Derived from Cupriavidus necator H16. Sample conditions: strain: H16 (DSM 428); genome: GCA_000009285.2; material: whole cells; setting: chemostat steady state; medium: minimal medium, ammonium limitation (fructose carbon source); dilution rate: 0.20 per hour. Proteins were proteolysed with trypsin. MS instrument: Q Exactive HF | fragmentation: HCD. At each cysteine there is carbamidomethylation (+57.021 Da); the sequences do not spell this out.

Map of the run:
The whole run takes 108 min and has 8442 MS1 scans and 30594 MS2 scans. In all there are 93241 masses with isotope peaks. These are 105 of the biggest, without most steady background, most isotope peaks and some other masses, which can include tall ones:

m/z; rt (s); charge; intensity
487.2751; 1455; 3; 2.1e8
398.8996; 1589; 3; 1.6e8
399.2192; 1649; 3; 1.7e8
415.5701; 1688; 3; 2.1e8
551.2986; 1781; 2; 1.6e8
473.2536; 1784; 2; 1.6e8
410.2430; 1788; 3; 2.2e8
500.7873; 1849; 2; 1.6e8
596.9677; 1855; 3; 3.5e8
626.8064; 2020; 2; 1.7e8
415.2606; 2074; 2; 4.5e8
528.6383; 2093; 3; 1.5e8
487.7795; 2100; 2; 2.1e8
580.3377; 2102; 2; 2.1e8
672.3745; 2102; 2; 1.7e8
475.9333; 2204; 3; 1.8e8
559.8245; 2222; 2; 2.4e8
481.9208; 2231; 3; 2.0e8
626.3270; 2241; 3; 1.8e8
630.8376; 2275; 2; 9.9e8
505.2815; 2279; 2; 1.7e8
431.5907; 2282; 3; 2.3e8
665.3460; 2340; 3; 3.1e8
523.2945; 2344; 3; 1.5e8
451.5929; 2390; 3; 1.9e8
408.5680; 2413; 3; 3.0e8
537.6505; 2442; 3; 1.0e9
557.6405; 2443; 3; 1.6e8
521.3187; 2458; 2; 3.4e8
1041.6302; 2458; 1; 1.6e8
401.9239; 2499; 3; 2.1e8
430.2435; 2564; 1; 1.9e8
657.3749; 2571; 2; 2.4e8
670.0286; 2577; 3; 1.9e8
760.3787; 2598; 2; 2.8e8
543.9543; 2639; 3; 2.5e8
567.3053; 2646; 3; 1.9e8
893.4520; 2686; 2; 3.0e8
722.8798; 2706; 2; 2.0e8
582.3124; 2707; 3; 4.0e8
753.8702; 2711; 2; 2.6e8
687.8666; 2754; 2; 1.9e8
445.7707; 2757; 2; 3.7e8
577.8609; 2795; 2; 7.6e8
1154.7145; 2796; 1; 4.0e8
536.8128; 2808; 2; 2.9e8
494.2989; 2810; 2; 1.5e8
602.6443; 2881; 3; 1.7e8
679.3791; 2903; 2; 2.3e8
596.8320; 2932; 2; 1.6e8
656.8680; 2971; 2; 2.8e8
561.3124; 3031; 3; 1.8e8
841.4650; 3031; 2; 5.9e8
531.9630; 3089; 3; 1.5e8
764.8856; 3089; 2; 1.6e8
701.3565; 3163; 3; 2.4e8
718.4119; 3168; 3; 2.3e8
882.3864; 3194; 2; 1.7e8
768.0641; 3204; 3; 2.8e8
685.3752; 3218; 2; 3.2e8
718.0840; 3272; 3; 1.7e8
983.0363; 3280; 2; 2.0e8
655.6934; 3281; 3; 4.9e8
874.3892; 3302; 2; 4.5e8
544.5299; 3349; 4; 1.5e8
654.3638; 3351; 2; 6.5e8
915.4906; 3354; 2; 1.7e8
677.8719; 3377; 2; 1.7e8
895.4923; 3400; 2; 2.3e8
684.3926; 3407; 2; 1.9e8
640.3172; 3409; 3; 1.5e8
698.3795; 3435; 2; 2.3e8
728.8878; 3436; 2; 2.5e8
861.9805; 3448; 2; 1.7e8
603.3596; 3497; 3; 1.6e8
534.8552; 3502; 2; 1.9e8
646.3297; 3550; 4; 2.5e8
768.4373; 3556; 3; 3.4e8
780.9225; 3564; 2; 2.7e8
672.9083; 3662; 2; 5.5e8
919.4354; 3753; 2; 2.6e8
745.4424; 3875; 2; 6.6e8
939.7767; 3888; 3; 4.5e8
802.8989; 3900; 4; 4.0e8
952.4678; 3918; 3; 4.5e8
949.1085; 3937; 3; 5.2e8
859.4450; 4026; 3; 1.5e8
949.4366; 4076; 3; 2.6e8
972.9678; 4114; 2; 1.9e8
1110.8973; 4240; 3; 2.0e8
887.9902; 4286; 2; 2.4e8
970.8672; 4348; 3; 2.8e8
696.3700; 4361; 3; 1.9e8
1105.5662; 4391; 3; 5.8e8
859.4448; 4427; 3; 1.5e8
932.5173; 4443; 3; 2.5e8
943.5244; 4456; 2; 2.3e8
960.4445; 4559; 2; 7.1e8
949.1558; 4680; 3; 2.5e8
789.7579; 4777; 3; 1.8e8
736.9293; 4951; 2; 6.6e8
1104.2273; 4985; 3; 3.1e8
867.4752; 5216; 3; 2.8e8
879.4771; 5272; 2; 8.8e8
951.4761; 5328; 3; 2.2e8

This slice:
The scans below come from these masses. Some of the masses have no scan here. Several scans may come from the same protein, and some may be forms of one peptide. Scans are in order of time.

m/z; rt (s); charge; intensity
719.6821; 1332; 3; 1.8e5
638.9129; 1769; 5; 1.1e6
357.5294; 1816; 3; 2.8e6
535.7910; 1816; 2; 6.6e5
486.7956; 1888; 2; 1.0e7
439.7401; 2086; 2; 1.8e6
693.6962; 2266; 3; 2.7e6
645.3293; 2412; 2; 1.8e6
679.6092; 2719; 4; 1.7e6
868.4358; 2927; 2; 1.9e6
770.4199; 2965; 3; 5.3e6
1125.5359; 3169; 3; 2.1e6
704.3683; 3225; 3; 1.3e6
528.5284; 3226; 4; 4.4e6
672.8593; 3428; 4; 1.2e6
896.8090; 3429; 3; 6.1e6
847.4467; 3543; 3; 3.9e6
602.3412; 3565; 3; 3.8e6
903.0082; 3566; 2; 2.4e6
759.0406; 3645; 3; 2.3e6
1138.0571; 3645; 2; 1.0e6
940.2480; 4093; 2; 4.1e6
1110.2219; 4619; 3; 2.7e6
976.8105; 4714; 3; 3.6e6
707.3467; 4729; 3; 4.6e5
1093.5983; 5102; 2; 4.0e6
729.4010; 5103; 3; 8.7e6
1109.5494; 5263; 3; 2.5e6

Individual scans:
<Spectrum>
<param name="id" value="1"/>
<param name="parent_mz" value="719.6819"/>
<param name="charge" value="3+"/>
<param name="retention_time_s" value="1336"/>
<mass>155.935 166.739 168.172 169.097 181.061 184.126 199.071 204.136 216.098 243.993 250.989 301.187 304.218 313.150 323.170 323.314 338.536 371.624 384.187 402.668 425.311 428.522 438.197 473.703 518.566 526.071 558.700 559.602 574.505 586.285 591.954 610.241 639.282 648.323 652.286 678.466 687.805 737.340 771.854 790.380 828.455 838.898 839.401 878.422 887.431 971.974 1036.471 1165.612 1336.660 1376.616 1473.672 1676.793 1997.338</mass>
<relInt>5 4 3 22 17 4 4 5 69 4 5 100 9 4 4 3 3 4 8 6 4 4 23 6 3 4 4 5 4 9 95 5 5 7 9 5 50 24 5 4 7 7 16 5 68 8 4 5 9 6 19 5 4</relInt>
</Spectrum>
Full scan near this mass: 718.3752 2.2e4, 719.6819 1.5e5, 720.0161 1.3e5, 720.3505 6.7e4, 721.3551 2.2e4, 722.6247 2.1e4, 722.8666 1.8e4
Ions assigned:
169.10,internal PA
199.07,b2-NH3
204.14,y2
216.10,b2
301.19,y3
313.15,b3
323.17,internal APPG
384.19,b4
438.20,internal PPGAN[Deamidated]
790.38,y18^2+
828.46,y9
838.90,y19^2+
878.42,y20-H2O^2+
887.43,y20^2+
1336.66,y15
1676.79,y19
Putative peptide: SQPAPPGAN[Deamidated]GN[Deamidated]GHAAGTAQAVPGK
Assignment confidence: 0.85

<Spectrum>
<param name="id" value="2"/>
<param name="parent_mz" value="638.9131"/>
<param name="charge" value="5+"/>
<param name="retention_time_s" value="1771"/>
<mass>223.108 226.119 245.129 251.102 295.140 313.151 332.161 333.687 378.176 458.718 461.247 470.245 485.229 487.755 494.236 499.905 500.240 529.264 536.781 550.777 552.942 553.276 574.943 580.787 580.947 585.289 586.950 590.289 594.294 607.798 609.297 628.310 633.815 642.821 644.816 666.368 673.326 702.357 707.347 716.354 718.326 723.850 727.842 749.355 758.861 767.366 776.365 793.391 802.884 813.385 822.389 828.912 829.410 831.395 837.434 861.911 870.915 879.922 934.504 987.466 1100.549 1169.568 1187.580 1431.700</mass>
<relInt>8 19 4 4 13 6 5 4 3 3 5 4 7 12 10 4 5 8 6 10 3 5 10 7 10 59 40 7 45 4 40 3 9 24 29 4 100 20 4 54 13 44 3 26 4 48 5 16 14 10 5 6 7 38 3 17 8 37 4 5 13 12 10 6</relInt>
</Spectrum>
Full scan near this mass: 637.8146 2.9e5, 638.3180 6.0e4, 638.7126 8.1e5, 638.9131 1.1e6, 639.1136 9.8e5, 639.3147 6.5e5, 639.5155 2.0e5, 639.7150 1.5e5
Ions assigned:
226.12,internal PGA
245.13,internal PF
313.15,internal PGAS
332.16,internal SPF
458.72,b8^2+
461.25,y5
485.23,b9-H2O^2+
487.76,y9^2+
494.24,b9^2+
529.26,b15^3+
550.78,b10^2+
552.94,b16^3+
553.28,b16^3+ M+1
580.79,y11^2+
585.29,b11-H2O^2+
586.95,y19^3+
590.29,y6
594.29,b11^2+
609.30,y12^2+
633.82,b12-H2O^2+
642.82,b12^2+
644.82,y13^2+
673.33,y14^2+
707.35,b13-H2O^2+
716.35,b13^2+
718.33,b6
723.85,y15^2+
767.37,y16^2+
793.39,b15^2+
802.88,y17^2+
822.39,y18-H2O^2+
828.91,b16^2+
829.41,b16^2+ M+1
831.40,y18^2+
870.92,y19-H2O^2+
879.92,y19^2+
987.47,b9
1100.55,b10
1169.57,b11-H2O
1187.58,b11
1431.70,b13
Putative peptide: VETHNHPTAISPFPGASTGAGGEIRDEGATGR with an M+1 precursor
Assignment confidence: 0.99

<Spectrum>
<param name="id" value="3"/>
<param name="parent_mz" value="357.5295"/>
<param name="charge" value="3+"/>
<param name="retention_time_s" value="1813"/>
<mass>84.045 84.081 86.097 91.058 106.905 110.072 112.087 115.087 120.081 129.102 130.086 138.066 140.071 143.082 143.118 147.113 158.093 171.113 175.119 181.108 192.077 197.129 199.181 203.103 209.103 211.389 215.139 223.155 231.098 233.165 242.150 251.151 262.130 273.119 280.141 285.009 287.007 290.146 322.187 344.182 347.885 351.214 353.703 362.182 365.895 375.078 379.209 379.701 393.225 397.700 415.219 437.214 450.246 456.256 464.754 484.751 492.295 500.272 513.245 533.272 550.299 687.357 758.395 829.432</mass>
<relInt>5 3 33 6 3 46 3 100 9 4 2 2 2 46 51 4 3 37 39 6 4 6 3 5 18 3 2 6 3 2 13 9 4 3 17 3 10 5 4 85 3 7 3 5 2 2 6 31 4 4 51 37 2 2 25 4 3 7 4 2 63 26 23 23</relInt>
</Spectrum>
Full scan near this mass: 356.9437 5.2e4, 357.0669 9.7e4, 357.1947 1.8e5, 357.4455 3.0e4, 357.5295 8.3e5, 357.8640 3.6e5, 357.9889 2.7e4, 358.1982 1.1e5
Ions assigned:
86.10,immonium L/I
110.07,immonium H
112.09,immonium R-NH3
115.09,a2
120.08,immonium F
143.08,b2
143.12,internal AV-CO
158.09,y1-NH3
171.11,internal AV
175.12,y1
181.11,internal AH-CO
209.10,internal AH
223.16,internal HL-CO
242.15,b3
251.15,internal HL
273.12,y2-NH3
280.14,internal AAH
290.15,y2
322.19,internal AHL
344.18,y5^2+
379.21,internal VAAH
379.70,y6^2+
393.23,internal AAHL
415.22,y7^2+
437.21,y3
464.75,y8^2+
500.27,y9^2+
513.25,internal HLFD
533.27,y4-NH3
550.30,y4
687.36,y5
758.40,y6
829.43,y7
Putative peptide: AAVAAHLFDR
Assignment confidence: 0.99

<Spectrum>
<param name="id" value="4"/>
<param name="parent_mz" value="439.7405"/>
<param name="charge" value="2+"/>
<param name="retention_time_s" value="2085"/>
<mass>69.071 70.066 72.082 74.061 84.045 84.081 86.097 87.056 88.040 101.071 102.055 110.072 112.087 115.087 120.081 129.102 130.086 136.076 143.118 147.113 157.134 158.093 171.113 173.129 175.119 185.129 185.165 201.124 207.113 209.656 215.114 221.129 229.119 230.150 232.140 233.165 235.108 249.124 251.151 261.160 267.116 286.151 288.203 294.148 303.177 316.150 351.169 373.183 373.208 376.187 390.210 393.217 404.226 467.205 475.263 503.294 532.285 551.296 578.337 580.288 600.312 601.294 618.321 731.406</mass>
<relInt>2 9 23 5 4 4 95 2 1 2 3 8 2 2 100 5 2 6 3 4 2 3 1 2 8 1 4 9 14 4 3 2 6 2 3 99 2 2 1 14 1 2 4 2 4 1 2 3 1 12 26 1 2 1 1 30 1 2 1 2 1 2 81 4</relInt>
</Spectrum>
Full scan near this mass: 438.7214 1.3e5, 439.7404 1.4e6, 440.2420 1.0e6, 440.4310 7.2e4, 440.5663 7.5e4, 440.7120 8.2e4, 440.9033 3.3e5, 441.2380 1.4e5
Ions assigned:
86.10,immonium L/I
88.04,immonium D
112.09,immonium R-NH3
120.08,immonium F
158.09,y1-NH3
173.13,internal IS-CO
175.12,y1
201.12,internal IS
215.11,y2-NH3
229.12,internal ID
232.14,y2
233.17,a2
261.16,b2
286.15,y3-NH3
303.18,y3
316.15,internal DIS
373.18,y4-NH3
376.19,b3
390.21,y4
503.29,y5
600.31,y6-H2O
601.29,y6-NH3
618.32,y6
731.41,y7
Putative peptide: FIDISAGR
Assignment confidence: 0.99

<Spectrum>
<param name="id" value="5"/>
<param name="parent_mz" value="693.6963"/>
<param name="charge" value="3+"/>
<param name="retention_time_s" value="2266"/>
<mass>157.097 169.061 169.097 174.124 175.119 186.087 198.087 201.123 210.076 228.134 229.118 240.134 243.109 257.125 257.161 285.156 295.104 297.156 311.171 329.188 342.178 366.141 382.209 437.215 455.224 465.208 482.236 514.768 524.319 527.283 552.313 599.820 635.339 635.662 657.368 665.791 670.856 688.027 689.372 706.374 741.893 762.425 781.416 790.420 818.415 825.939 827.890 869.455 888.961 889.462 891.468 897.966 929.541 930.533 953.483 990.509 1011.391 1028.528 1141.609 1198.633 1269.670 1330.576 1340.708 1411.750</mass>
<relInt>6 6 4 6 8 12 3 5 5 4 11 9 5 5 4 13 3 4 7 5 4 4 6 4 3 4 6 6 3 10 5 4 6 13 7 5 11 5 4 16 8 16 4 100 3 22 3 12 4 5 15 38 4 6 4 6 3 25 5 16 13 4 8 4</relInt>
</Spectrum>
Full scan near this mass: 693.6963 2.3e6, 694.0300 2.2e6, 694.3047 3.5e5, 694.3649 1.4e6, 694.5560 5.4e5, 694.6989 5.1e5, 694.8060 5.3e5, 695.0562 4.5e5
Ions assigned:
157.10,b2
169.10,internal AP
175.12,y1
186.09,internal GQ
228.13,internal LN
240.13,internal APA
243.11,internal GQG
257.16,a3
285.16,b3
311.17,internal APAA
342.18,b4
382.21,internal PAAAA
437.22,internal GLHE
482.24,b6-H2O
514.77,y9^2+
599.82,y11^2+
635.34,y12^2+
670.86,y13^2+
688.03,precursor-NH3^3+
706.37,y14^2+
741.89,y15^2+
762.43,y7
781.42,y16-H2O^2+
790.42,y16^2+
825.94,y17^2+
869.46,y18^2+
888.96,y19-H2O^2+
889.46,y19-H2O^2+ M+1
891.47,y8
897.97,y19^2+
953.48,y20-NH3^2+
990.51,y21^2+
1028.53,y9
1141.61,y10
1198.63,y11
1269.67,y12
1340.71,y13
1411.75,y14
Putative peptide: VGQGSAPAAAAGLHEGGLNFVR
Assignment confidence: 0.99

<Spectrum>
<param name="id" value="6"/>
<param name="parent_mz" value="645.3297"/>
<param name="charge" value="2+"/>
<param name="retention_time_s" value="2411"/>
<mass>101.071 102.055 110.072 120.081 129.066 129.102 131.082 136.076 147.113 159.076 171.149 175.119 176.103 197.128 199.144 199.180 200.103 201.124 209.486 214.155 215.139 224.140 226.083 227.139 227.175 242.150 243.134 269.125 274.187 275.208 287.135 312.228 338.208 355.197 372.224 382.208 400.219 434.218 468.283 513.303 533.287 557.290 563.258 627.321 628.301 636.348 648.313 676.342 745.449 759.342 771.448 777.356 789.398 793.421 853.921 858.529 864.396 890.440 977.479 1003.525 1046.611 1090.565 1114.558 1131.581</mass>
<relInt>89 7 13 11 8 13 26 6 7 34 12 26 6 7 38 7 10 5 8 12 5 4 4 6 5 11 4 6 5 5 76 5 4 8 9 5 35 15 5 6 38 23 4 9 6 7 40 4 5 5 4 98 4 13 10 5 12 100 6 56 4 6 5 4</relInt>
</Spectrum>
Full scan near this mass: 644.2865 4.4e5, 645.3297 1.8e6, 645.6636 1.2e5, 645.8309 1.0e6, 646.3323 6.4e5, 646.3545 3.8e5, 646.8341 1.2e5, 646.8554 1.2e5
Ions assigned:
101.07,immonium Q
102.06,immonium E
131.08,a2
159.08,b2
175.12,y1
199.18,internal LL-CO
200.10,internal AQ
214.16,internal QL-CO
215.14,internal LE-CO
227.18,internal LL
242.15,internal QL
243.13,internal LE
269.13,b3-H2O
274.19,y2
287.14,b3
372.22,a4
382.21,b4-H2O
400.22,b4
434.22,y3
513.30,b5
533.29,y4
557.29,y9-H2O^2+
648.31,y5
759.34,y6-H2O
777.36,y6
890.44,y7
1003.53,y8
1114.56,y9-NH3
1131.58,y9
Putative peptide: SAQLLEDVCVR
Assignment confidence: 0.99

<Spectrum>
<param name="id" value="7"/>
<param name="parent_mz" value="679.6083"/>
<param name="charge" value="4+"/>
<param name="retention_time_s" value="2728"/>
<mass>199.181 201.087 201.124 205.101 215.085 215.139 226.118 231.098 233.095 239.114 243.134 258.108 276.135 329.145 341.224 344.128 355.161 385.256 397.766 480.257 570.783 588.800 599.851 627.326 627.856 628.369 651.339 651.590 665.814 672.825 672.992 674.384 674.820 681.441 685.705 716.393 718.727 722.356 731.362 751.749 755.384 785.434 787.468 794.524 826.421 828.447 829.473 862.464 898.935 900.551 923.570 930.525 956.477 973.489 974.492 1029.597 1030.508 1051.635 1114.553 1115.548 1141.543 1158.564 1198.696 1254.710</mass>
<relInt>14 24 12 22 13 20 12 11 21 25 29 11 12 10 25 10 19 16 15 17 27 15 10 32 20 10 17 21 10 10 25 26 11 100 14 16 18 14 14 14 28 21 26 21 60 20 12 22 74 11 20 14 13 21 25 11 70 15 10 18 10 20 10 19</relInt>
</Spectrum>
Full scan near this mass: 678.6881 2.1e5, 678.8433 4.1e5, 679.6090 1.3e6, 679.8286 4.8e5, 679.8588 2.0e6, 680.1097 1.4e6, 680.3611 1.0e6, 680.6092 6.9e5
Ions assigned:
205.10,a2
215.09,b2-H2O
233.10,b2
258.11,internal DAA
341.22,y6^2+
344.13,b3-H2O
385.26,y3
397.77,y7^2+
599.85,y10^2+
681.44,y6
685.71,y19^3+
718.73,y20^3+
751.75,y21^3+
785.43,y22^3+
794.52,y7
828.45,y23^3+
923.57,y8
1051.64,y9
1198.70,y10
Putative peptide: MTETVVASRDDAAGLFQELPAKPLR
Assignment confidence: 0.90

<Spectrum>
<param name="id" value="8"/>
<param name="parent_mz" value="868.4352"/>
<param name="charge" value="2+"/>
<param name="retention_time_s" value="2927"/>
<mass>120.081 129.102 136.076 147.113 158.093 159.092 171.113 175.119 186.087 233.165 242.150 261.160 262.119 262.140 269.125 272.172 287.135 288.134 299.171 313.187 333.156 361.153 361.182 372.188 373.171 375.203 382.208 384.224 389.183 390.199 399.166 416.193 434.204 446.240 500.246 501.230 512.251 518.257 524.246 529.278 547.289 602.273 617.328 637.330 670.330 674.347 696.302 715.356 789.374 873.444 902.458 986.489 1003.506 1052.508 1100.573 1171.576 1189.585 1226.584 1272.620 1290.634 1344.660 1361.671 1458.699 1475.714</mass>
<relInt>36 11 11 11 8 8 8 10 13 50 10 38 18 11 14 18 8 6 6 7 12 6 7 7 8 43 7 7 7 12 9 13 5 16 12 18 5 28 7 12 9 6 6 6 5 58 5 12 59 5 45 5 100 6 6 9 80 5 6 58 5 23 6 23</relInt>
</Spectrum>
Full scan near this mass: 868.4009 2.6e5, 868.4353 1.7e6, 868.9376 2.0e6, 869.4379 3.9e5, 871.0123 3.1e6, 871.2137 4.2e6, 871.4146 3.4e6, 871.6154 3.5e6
Ions assigned:
120.08,immonium F
129.10,y1-H2O
147.11,y1
158.09,internal NA-CO
159.09,immonium W
186.09,internal NA
233.17,a2
261.16,b2
262.12,internal FN
262.14,y2
269.13,internal NAT-H2O
287.14,internal NAT
288.13,internal TW
333.16,internal FNA
372.19,y3-H2O
373.17,y3-NH3
375.20,b3
389.18,internal TWT
390.20,y3
434.20,internal FNAT
446.24,b4
500.25,y4-H2O
501.23,y4-NH3
518.26,y4
529.28,b5-H2O
547.29,b5
617.33,y5
674.35,y6
715.36,b6-H2O
789.37,y7
902.46,y8
986.49,y9-NH3
1003.51,y9
1171.58,y10-H2O
1189.59,y10
1272.62,y11-H2O
1290.63,y11
1361.67,y12
1458.70,y13-NH3
1475.71,y13
Putative peptide: IFNATWTIDGVQQDK
Assignment confidence: 0.99

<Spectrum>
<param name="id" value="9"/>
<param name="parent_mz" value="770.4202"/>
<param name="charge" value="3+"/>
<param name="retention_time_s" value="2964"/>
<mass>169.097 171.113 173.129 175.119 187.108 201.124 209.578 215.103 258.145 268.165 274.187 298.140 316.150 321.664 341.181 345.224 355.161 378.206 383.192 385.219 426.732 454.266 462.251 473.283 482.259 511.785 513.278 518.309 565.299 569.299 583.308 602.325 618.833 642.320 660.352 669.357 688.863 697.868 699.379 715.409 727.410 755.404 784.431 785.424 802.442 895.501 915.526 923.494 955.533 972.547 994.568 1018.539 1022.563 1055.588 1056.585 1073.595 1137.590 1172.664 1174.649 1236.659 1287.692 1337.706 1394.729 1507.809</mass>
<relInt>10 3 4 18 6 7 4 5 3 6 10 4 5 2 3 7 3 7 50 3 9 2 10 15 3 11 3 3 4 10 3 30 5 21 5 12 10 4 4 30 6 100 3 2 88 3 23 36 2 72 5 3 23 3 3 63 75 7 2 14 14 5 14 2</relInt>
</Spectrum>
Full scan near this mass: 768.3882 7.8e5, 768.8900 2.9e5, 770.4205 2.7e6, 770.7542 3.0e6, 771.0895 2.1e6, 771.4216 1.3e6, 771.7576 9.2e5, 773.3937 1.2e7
Ions assigned:
169.10,internal PA
171.11,internal AV
173.13,internal VT-CO
175.12,y1
187.11,internal VD-CO
201.12,internal VT
215.10,internal VD
258.15,internal VTG
268.17,internal PAV
274.19,y2
298.14,internal DVT-H2O
316.15,internal DVT
321.66,b5^2+
345.22,y3
378.21,b6^2+
383.19,internal PAVD
385.22,b3
426.73,b7^2+
462.25,b8^2+
473.28,y4
482.26,internal PAVDV
511.79,b9^2+
513.28,b4
569.30,b10^2+
583.31,internal PAVDVT
602.33,y5
618.83,b11^2+
642.32,b5
660.35,b12-H2O^2+
669.36,b12^2+
688.86,b13-H2O^2+
697.87,b13^2+
715.41,y6
727.41,a6
755.40,b6
784.43,y7-H2O
802.44,y7
895.50,a8
915.53,y8
923.49,b8
972.55,y9
994.57,a9
1018.54,b19^2+
1022.56,b9
1055.59,y10-H2O
1056.59,y10-H2O M+1
1073.60,y10
1137.59,b10
1172.66,y11
1236.66,b11
1287.69,y12
1337.71,b12
1394.73,b13
1507.81,b14
Putative peptide: RVEQELPAVDVTGISLEQAVR
Assignment confidence: 0.99

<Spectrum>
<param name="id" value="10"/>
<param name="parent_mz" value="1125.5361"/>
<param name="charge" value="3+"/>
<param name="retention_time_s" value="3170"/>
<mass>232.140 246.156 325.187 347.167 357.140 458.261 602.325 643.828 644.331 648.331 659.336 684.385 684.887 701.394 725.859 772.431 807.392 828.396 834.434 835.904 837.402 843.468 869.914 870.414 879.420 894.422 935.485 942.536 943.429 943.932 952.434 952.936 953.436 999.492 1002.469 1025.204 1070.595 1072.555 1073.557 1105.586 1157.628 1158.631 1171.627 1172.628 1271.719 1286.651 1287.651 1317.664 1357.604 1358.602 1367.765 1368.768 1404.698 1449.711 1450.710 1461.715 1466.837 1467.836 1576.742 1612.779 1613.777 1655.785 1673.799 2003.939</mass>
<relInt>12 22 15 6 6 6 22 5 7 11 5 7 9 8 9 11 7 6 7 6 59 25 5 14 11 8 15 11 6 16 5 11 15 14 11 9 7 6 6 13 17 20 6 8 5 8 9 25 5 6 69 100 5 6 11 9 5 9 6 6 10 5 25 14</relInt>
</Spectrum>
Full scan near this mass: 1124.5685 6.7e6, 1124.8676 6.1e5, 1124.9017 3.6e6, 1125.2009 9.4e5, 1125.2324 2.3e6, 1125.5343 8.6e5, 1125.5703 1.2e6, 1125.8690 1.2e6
Ions assigned:
232.14,y2
325.19,internal PLN
347.17,y3
357.14,internal PN[Deamidated]GS
648.33,y6
659.34,y13^2+
828.40,y17-H2O^2+
834.43,y8
837.40,y17^2+
894.42,y18^2+
935.49,y9
999.49,y20^2+
1105.59,y11
1317.66,y13
1357.60,b12-H2O
1358.60,b12-NH3
1404.70,y14
1461.72,y15
1576.74,y16
1655.79,y17-H2O
1673.80,y17
Putative peptide: FVDNYGSVTQTYPLNPN[Deamidated]GSPDGITSVTTVDGR with an M+2 precursor
Assignment confidence: 0.90

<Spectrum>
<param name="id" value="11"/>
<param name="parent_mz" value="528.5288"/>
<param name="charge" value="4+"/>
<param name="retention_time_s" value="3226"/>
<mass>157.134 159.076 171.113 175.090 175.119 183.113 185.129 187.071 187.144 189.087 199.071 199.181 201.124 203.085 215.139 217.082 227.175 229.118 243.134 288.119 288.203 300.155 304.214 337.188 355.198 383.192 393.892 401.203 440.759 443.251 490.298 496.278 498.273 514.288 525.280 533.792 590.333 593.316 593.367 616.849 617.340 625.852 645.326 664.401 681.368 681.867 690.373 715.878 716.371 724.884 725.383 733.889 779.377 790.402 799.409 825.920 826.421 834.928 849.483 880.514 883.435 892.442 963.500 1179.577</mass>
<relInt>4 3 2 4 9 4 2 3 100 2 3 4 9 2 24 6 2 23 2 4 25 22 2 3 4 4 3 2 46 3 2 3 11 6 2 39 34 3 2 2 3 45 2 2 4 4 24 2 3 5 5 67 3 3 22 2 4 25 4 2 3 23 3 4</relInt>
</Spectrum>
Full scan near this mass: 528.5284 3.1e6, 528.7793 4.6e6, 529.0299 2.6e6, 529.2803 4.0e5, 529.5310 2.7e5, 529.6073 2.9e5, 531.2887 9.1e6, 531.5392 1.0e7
Ions assigned:
157.13,internal AL-CO
159.08,internal DA-CO
175.09,internal AM-CO
175.12,y1
185.13,internal AL
187.07,internal DA
187.14,a2
189.09,internal SE-CO
199.07,internal SE-H2O
199.18,internal IL-CO
201.12,internal LD-CO
203.09,internal AM
215.14,b2
217.08,internal SE
227.18,internal IL
229.12,internal LD
243.13,internal IE
288.12,internal SEA
288.20,y2
300.16,internal LDA
393.89,y10^3+
401.20,internal SEAL
440.76,y7^2+
443.25,b4
496.28,b5-H2O
498.27,y8^2+
514.29,b5
525.28,y9-NH3^2+
533.79,y9^2+
590.33,y10^2+
616.85,y11-H2O^2+
617.34,y11-NH3^2+
625.85,y11^2+
645.33,b6
681.37,y12-H2O^2+
681.87,y12-NH3^2+
690.37,y12^2+
724.88,y13-H2O^2+
725.38,y13-NH3^2+
733.89,y13^2+
790.40,y14-H2O^2+
799.41,y14^2+
825.92,y15-H2O^2+
826.42,y15-NH3^2+
834.93,y15^2+
880.51,y7
883.44,y16-H2O^2+
892.44,y16^2+
Putative peptide: TILDAMSEALADGHRIEIR
Assignment confidence: 0.99

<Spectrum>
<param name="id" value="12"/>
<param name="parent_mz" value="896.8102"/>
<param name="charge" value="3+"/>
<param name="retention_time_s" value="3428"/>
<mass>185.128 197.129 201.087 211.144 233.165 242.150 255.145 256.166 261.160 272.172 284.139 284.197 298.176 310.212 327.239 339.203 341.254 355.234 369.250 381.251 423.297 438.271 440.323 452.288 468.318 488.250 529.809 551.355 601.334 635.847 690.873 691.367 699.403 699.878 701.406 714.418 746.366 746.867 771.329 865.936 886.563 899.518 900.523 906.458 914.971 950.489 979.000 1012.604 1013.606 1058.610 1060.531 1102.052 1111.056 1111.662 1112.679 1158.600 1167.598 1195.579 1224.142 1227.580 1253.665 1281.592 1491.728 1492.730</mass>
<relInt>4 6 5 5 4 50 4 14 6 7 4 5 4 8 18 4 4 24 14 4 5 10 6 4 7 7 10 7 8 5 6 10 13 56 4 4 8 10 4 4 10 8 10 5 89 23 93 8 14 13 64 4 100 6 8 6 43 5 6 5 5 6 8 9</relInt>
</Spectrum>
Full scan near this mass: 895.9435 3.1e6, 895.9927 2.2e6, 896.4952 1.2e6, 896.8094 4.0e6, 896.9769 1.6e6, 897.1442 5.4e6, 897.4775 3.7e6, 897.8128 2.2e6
Ions assigned:
185.13,internal AL
211.14,internal IP
242.15,b3
255.15,y2-NH3
256.17,internal AAL
272.17,y2
310.21,internal VIP
327.24,a4
355.23,b4
369.25,internal AALL
440.32,a5
468.32,b5
529.81,y9^2+
551.36,b6-H2O
635.85,y11^2+
690.87,y12-H2O^2+
691.37,y12-NH3^2+
699.88,y12^2+
714.42,b7-H2O
886.56,y7
906.46,y16-NH3^2+
914.97,y16^2+
950.49,y17^2+
979.00,y18^2+
1058.61,y9
1060.53,y19^2+
1102.05,y20-H2O^2+
1111.06,y20^2+
1158.60,y21-H2O^2+
1167.60,y21^2+
1224.14,y22^2+
1253.67,y11-NH3
Putative peptide: VAALLTYGAPFADQPDGDRFVVIPR
Assignment confidence: 0.99

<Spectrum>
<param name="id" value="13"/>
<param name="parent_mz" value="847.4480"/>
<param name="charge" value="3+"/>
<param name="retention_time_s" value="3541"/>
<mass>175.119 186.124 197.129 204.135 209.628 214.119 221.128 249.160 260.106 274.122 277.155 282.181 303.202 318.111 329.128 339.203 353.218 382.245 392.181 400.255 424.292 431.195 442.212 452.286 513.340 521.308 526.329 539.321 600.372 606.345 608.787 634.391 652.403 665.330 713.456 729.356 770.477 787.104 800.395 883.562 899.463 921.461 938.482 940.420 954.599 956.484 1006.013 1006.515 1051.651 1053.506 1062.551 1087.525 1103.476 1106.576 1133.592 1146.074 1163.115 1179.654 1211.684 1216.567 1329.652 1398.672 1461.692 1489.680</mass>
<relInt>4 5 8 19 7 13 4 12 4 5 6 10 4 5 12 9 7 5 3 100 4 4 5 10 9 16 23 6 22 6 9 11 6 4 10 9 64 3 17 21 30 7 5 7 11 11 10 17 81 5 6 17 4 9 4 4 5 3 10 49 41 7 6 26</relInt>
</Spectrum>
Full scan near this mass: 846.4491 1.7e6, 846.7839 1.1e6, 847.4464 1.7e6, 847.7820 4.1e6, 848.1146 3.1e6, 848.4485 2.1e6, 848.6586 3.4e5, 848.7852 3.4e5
Ions assigned:
186.12,y2-H2O
197.13,internal PV
204.14,y2
249.16,a2
274.12,internal LC
277.16,b2
282.18,internal PAL
303.20,y3
318.11,internal GME
329.13,internal CPA
339.20,internal PALG
382.25,y4-H2O
392.18,b3
400.26,y4
431.20,internal GMEL
442.21,internal LCPA
452.29,internal PALGI
513.34,y5
526.33,y11^2+
539.32,internal PALGIS
600.37,y6
606.35,y12^2+
608.79,b11^2+
665.33,b12^2+
713.46,y7
729.36,b6
770.48,y8
800.40,b7
883.56,y9
899.46,b8
938.48,b9-H2O
954.60,y10
956.48,b9
1051.65,y11
1087.53,b10
1211.68,y12
1216.57,b11
1329.65,b12
1461.69,a13
1489.68,b13
Putative peptide: LYDTVHAVGMELCPALGISIPVGK
Assignment confidence: 0.99

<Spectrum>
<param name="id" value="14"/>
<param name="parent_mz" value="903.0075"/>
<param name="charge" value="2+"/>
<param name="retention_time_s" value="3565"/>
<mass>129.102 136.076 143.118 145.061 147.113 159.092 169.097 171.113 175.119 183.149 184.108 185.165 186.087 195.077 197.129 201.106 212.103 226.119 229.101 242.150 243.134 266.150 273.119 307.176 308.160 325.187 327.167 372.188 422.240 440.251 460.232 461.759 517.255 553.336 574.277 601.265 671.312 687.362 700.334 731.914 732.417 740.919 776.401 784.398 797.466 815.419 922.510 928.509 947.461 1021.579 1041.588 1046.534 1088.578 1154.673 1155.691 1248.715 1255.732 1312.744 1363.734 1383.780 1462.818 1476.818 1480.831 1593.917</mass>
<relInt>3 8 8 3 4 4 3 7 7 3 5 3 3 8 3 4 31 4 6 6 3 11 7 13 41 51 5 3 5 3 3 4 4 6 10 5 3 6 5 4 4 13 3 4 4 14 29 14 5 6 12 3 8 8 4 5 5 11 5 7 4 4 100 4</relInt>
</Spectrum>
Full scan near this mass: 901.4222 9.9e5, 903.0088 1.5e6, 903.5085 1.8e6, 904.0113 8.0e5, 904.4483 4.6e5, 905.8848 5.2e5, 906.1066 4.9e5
Ions assigned:
143.12,internal LG-CO
169.10,internal PA
171.11,internal LG
175.12,y1
184.11,a2
195.08,b2-NH3
212.10,b2
226.12,internal PAG
242.15,internal IQ
307.18,b3-H2O
308.16,b3-NH3
325.19,b3
327.17,internal PAGT
422.24,b4
440.25,internal PAGTL
460.23,y4
517.26,y5
553.34,internal PAGTLL
574.28,y6
687.36,y7
731.91,y15-H2O^2+
732.42,y15-H2O^2+ M+1
740.92,y15^2+
797.47,y16^2+
815.42,y8
928.51,y9
1041.59,y10
1154.67,y11
1312.74,y13
1383.78,y14
1462.82,y15-H2O
1480.83,y15
1593.92,y16
Putative peptide: NPLPAGTLLIQLGGPGMR
Assignment confidence: 0.99

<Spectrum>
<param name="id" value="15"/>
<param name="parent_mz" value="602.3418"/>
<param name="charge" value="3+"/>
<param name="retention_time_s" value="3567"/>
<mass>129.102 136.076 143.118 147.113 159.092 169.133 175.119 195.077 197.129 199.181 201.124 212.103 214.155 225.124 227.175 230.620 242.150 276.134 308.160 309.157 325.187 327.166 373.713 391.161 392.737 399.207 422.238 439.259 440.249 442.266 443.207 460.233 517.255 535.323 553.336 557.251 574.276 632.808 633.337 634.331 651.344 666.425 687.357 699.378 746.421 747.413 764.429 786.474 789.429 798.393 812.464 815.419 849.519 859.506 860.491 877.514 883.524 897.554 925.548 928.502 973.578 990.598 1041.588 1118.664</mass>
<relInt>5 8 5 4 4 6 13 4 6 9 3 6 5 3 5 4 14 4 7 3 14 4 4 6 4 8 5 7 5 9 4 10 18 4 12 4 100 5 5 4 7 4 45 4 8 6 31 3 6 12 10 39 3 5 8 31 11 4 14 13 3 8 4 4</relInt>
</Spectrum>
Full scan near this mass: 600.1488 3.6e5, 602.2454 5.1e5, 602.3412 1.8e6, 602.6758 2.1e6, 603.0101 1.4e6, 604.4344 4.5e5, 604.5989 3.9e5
Same neutral mass as scan 14, in a different charge state and at about the same time. Shared peaks include scan 14's y1, y4, y5, y6, y7, y8, y9 and y10.
Ions assigned:
175.12,y1
195.08,b2-NH3
199.18,internal LL-CO
212.10,b2
214.16,internal IQ-CO
227.18,internal LL
230.62,y4^2+
242.15,internal IQ
308.16,b3-NH3
325.19,b3
327.17,internal PAGT
422.24,b4
440.25,internal PAGTL
443.21,y4-NH3
460.23,y4
517.26,y5
553.34,internal PAGTLL
557.25,y6-NH3
574.28,y6
633.34,b7-H2O
651.34,b7
687.36,y7
746.42,b8-H2O
764.43,b8
798.39,y8-NH3
815.42,y8
849.52,a9
859.51,b9-H2O
860.49,b9-NH3
877.51,b9
928.50,y9
973.58,b10-NH3
990.60,b10
1041.59,y10
1118.66,b11
Putative peptide: NPLPAGTLLIQLGGPGMR
Assignment confidence: 0.99

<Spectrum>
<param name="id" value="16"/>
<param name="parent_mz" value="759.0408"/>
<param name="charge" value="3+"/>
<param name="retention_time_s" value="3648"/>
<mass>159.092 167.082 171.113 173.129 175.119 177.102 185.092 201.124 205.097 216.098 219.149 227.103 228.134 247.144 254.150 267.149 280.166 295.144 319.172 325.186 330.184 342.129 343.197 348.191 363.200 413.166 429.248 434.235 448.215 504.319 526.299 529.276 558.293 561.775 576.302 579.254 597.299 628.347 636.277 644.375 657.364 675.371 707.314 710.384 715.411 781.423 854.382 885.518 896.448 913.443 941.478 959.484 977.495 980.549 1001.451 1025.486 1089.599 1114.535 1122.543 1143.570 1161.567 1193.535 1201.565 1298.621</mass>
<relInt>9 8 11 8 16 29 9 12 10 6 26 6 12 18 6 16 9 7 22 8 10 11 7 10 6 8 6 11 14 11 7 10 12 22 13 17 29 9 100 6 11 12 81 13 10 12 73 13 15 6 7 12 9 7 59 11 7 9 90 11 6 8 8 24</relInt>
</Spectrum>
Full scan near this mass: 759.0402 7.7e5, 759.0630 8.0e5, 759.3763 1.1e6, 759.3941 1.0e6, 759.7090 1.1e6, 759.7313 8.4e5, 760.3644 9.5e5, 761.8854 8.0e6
Ions assigned:
167.08,internal SP-H2O
173.13,internal VT-CO
175.12,y1
185.09,internal SP
201.12,internal VT
216.10,y4-NH3^2+
219.15,a2
228.13,internal VQ
247.14,b2
267.15,internal FF-CO
295.14,internal FF
319.17,y3
330.18,b3-H2O
348.19,b3
429.25,b4-H2O
448.22,y4
558.29,b5-H2O
576.30,b5
579.25,y5
636.28,y6
657.36,b6-H2O
675.37,b6
707.31,y7
854.38,y8
959.48,b9-H2O
977.50,b9
1001.45,y9
1114.54,y10
1143.57,b11-H2O
1201.57,y11
1298.62,y12
Putative peptide: FVTVEVQSSPSIFFAGMEGSR
Assignment confidence: 0.99
Further peaks fit a co-eluting peptide: AVTAWVGLGANLPEDAIYASTR, 3+, precursor 759.06. Ions: b2 171.11, b4 343.20, y3 363.20, y4 434.24, b5 529.28, y5 597.30, b6 628.35, y6 710.38, y7 781.42, y8 896.45, y9 1025.49, y10 1122.54

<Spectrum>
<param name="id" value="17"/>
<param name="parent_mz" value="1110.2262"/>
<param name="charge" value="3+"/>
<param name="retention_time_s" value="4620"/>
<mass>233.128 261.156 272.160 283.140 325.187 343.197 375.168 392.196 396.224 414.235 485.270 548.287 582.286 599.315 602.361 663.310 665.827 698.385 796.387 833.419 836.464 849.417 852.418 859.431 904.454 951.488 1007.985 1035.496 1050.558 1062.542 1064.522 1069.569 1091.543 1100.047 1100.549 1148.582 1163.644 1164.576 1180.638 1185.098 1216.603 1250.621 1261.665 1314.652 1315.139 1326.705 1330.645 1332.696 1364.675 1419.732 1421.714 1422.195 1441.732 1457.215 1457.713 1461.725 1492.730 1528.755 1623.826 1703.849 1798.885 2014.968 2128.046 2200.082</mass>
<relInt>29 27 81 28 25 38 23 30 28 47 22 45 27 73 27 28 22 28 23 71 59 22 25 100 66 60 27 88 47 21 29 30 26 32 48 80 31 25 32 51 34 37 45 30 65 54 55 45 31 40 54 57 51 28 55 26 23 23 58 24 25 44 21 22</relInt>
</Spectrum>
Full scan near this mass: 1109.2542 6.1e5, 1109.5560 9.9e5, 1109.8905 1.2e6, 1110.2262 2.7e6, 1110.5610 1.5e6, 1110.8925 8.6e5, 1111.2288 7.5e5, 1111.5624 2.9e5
Ions assigned:
272.16,b3
325.19,b4-H2O
343.20,b4
396.22,b5-H2O
414.24,b5
485.27,b6
582.29,b7-NH3
599.32,b7
602.36,y5
698.39,b8
836.46,y7
951.49,y8
1007.99,y17^2+
1050.56,y9
1064.52,y18^2+
1100.05,y19^2+
1100.55,y19^2+ M+1
1163.64,y10
1185.10,y21^2+
1250.62,y22^2+
1315.14,y23^2+
1326.71,y11
1364.68,y24^2+
1441.73,y12
1457.22,y26^2+
1457.71,y26^2+ M+1
1492.73,y27^2+
1528.76,b16
1798.89,y15
2014.97,y17
2128.05,y18
Putative peptide: SALAAANVEMGLALSEDEIDYLVDAYGKLER with an M+2 precursor
Assignment confidence: 0.99

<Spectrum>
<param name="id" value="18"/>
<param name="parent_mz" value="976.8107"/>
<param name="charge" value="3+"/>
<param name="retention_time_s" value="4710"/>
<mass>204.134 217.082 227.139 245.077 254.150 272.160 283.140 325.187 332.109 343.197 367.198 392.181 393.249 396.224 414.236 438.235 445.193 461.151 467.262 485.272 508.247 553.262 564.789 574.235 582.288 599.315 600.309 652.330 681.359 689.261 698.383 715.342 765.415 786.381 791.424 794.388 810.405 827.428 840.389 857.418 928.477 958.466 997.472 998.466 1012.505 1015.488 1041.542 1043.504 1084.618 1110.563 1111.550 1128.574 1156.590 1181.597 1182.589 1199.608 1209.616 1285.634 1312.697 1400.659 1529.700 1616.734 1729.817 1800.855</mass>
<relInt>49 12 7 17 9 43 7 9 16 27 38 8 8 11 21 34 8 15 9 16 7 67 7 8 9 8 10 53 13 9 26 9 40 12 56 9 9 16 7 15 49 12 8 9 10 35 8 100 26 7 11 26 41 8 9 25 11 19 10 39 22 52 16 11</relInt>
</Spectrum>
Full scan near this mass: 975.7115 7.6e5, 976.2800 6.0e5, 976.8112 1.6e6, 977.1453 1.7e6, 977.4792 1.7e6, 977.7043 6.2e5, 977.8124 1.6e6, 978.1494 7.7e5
Ions assigned:
204.13,y2
217.08,internal SE
245.08,internal ED
254.15,b3-H2O
272.16,b3
325.19,b4-H2O
332.11,internal SED
343.20,b4
367.20,y3
392.18,internal IDY
396.22,b5-H2O
414.24,b5
438.24,y4
445.19,internal LSED
461.15,internal SEDE
467.26,b6-H2O
485.27,b6
553.26,y5
582.29,b7-NH3
599.32,b7
652.33,y6
681.36,b8-NH3
698.38,b8
765.42,y7
810.41,b9-NH3
827.43,b9
928.48,y8
958.47,b10
997.47,b11-H2O
998.47,b11-NH3
1015.49,b11
1043.50,y9
1110.56,b12-H2O
1111.55,b12-NH3
1128.57,b12
1156.59,y10
1181.60,b13-H2O
1182.59,b13-NH3
1199.61,b13
1285.63,y11
1312.70,b14
1400.66,y12
1529.70,y13
1616.73,y14
1729.82,y15
1800.86,y16
Putative peptide: SALAAANVEMGLALSEDEIDYLVDAYGK
Assignment confidence: 0.99

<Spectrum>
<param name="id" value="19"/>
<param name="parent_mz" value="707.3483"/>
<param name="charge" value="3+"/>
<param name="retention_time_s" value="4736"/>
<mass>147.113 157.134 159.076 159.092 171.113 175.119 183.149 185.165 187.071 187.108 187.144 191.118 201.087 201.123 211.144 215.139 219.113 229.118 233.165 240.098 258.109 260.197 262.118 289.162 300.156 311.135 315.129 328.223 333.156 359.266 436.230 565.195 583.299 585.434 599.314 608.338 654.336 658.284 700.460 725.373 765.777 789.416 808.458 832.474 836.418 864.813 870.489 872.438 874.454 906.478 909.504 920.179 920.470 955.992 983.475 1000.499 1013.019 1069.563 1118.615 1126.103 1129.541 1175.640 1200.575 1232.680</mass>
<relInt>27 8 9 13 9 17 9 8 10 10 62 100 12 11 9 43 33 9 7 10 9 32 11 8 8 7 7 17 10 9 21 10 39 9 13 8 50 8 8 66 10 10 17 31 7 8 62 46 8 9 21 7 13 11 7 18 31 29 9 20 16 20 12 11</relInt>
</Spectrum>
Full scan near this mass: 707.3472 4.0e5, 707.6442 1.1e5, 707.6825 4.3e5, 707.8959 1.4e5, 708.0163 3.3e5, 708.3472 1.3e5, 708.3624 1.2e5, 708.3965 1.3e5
Ions assigned:
175.12,y1
187.14,a2
215.14,b2
289.16,y2
315.13,internal N[Deamidated]AQ
328.22,b3
436.23,y3
583.30,y4
654.34,y5
725.37,y6
789.42,b7
872.44,y7
983.48,y8-NH3
1000.50,y8
1129.54,y9
1200.58,y10
Putative peptide: TILFN[Deamidated]AQMAEQFAAFFNR
Assignment confidence: 0.90
Other candidates: TILFNAQ[Deamidated]MAEQFAAFFNR (0.05)
Too few site-determining ions to place the modification firmly.

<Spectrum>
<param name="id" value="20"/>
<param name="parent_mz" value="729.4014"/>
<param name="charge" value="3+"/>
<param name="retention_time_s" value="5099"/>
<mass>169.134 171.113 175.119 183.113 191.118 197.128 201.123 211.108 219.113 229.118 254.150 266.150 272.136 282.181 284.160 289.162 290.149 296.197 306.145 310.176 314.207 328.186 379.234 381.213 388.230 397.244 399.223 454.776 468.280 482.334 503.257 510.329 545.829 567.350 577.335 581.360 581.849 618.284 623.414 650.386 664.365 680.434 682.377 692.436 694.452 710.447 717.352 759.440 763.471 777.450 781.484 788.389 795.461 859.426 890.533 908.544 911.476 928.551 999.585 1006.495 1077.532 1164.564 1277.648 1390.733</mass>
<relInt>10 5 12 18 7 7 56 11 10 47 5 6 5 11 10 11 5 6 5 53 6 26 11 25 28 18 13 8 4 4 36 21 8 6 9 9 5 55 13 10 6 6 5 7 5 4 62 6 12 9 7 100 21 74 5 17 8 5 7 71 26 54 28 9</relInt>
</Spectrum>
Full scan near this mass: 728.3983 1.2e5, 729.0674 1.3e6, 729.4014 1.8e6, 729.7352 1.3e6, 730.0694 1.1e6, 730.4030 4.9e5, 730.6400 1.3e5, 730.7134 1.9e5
Ions assigned:
169.13,internal PV-CO
171.11,internal VA
175.12,y1
191.12,internal AF-CO
197.13,internal PV
201.12,a2
211.11,b2-H2O
219.11,internal AF
229.12,b2
266.15,internal PVS-H2O
272.14,y2-NH3
284.16,internal PVS
289.16,y2
290.15,internal AFA
296.20,internal SLI-H2O
306.15,internal SAF
310.18,b3-H2O
314.21,internal SLI
328.19,b3
381.21,b4-H2O
388.23,y3
397.24,internal PVSL
399.22,b4
503.26,y4
510.33,internal PVSLI
577.34,b6-H2O
618.28,y5
623.41,internal PVSLII
664.37,b7-H2O
682.38,b7
717.35,y6
777.45,b8-H2O
788.39,y7
795.46,b8
859.43,y8
890.53,b9-H2O
908.54,b9
1006.50,y9
1077.53,y10
1164.56,y11
1277.65,y12
1390.73,y13
Putative peptide: EVVAPVSLIISAFAAVDDVNR with an M+1 precursor
Assignment confidence: 0.99

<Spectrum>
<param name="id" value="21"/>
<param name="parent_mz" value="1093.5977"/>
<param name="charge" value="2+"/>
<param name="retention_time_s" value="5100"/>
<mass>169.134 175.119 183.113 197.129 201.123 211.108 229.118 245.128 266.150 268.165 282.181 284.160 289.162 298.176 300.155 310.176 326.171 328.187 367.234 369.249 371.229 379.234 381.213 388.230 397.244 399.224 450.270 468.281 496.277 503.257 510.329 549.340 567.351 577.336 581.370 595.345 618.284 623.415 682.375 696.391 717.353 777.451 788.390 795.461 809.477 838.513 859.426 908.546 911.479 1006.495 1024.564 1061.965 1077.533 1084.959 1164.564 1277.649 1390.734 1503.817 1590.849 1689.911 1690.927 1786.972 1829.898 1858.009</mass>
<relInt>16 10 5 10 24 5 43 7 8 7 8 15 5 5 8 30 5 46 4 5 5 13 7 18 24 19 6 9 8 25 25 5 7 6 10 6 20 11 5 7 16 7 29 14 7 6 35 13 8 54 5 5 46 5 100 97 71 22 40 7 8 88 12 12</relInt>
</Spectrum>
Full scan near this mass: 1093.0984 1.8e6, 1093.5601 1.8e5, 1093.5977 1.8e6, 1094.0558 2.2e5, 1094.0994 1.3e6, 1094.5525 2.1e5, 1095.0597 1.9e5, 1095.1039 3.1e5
Ions assigned:
169.13,internal PV-CO
175.12,y1
197.13,internal PV
201.12,a2
211.11,b2-H2O
229.12,b2
266.15,internal PVS-H2O
268.17,internal VAP
284.16,internal PVS
289.16,y2
310.18,b3-H2O
328.19,b3
367.23,internal VVAP
371.23,a4
381.21,b4-H2O
388.23,y3
397.24,internal PVSL
399.22,b4
468.28,a5
496.28,b5
503.26,y4
510.33,internal PVSLI
567.35,a6
577.34,b6-H2O
595.35,b6
618.28,y5
623.42,internal PVSLII
682.38,b7
717.35,y6
777.45,b8-H2O
788.39,y7
795.46,b8
859.43,y8
908.55,b9
1006.50,y9
1077.53,y10
1164.56,y11
1277.65,y12
1390.73,y13
1503.82,y14
1590.85,y15
1689.91,y16
1690.93,y16 M+1
1786.97,y17
1858.01,y18
Putative peptide: EVVAPVSLIISAFAAVDDVNR with an M+1 precursor
Assignment confidence: 0.99

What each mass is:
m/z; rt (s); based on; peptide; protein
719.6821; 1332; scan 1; SQPAPPGAN[Deamidated]GN[Deamidated]GHAAGTAQAVPGK; ihfB
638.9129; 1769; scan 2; VETHNHPTAISPFPGASTGAGGEIRDEGATGR with an M+1 precursor; purL
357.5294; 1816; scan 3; AAVAAHLFDR; purL
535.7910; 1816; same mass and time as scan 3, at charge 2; AAVAAHLFDR; purL
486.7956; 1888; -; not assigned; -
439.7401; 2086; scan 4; FIDISAGR; purL
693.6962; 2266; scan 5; VGQGSAPAAAAGLHEGGLNFVR; ihfB
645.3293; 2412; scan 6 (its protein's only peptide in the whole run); SAQLLEDVCVR; cca (rests on one peptide)
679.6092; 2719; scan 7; MTETVVASRDDAAGLFQELPAKPLR; purL
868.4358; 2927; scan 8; IFNATWTIDGVQQDK; purL
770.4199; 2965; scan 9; RVEQELPAVDVTGISLEQAVR; purL
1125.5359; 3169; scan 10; FVDNYGSVTQTYPLNPN[Deamidated]GSPDGITSVTTVDGR with an M+2 precursor; purL
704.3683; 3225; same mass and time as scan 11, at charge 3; TILDAMSEALADGHRIEIR; ihfB
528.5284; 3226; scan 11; TILDAMSEALADGHRIEIR; ihfB
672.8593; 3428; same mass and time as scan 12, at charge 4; VAALLTYGAPFADQPDGDRFVVIPR; purL
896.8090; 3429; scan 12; VAALLTYGAPFADQPDGDRFVVIPR; purL
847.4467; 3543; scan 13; LYDTVHAVGMELCPALGISIPVGK; purL
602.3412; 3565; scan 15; NPLPAGTLLIQLGGPGMR; purL
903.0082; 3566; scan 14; NPLPAGTLLIQLGGPGMR; purL
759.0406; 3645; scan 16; FVTVEVQSSPSIFFAGMEGSR; purL
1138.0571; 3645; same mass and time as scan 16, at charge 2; FVTVEVQSSPSIFFAGMEGSR; purL
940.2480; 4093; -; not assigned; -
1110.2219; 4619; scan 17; SALAAANVEMGLALSEDEIDYLVDAYGKLER with an M+2 precursor; purL
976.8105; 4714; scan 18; SALAAANVEMGLALSEDEIDYLVDAYGK; purL
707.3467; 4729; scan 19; TILFN[Deamidated]AQMAEQFAAFFNR (site uncertain); purL
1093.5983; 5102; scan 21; EVVAPVSLIISAFAAVDDVNR with an M+1 precursor; purL
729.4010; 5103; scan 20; EVVAPVSLIISAFAAVDDVNR with an M+1 precursor; purL
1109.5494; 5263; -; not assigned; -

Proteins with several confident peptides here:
- Scans 1, 5 and 11: 3 peptides of Integration host factor subunit beta (ihfB, Q0KDH5). These scans cover residues 28-46 and 93-138 of its 140 residues.
- Scans 2, 3, 4, 7, 8, 9, 10, 12, 13, 14, 15, 16, 17, 18, 19, 20 and 21: 15 peptides of Phosphoribosylformylglycinamidine synthase (purL, Q0KBH8). These scans cover residues 57-81, 134-207, 229-243, 301-332, 450-467, 645-665, 780-803, 820-840, 1162-1179, 1222-1242 and 1271-1302 of its 1348 residues.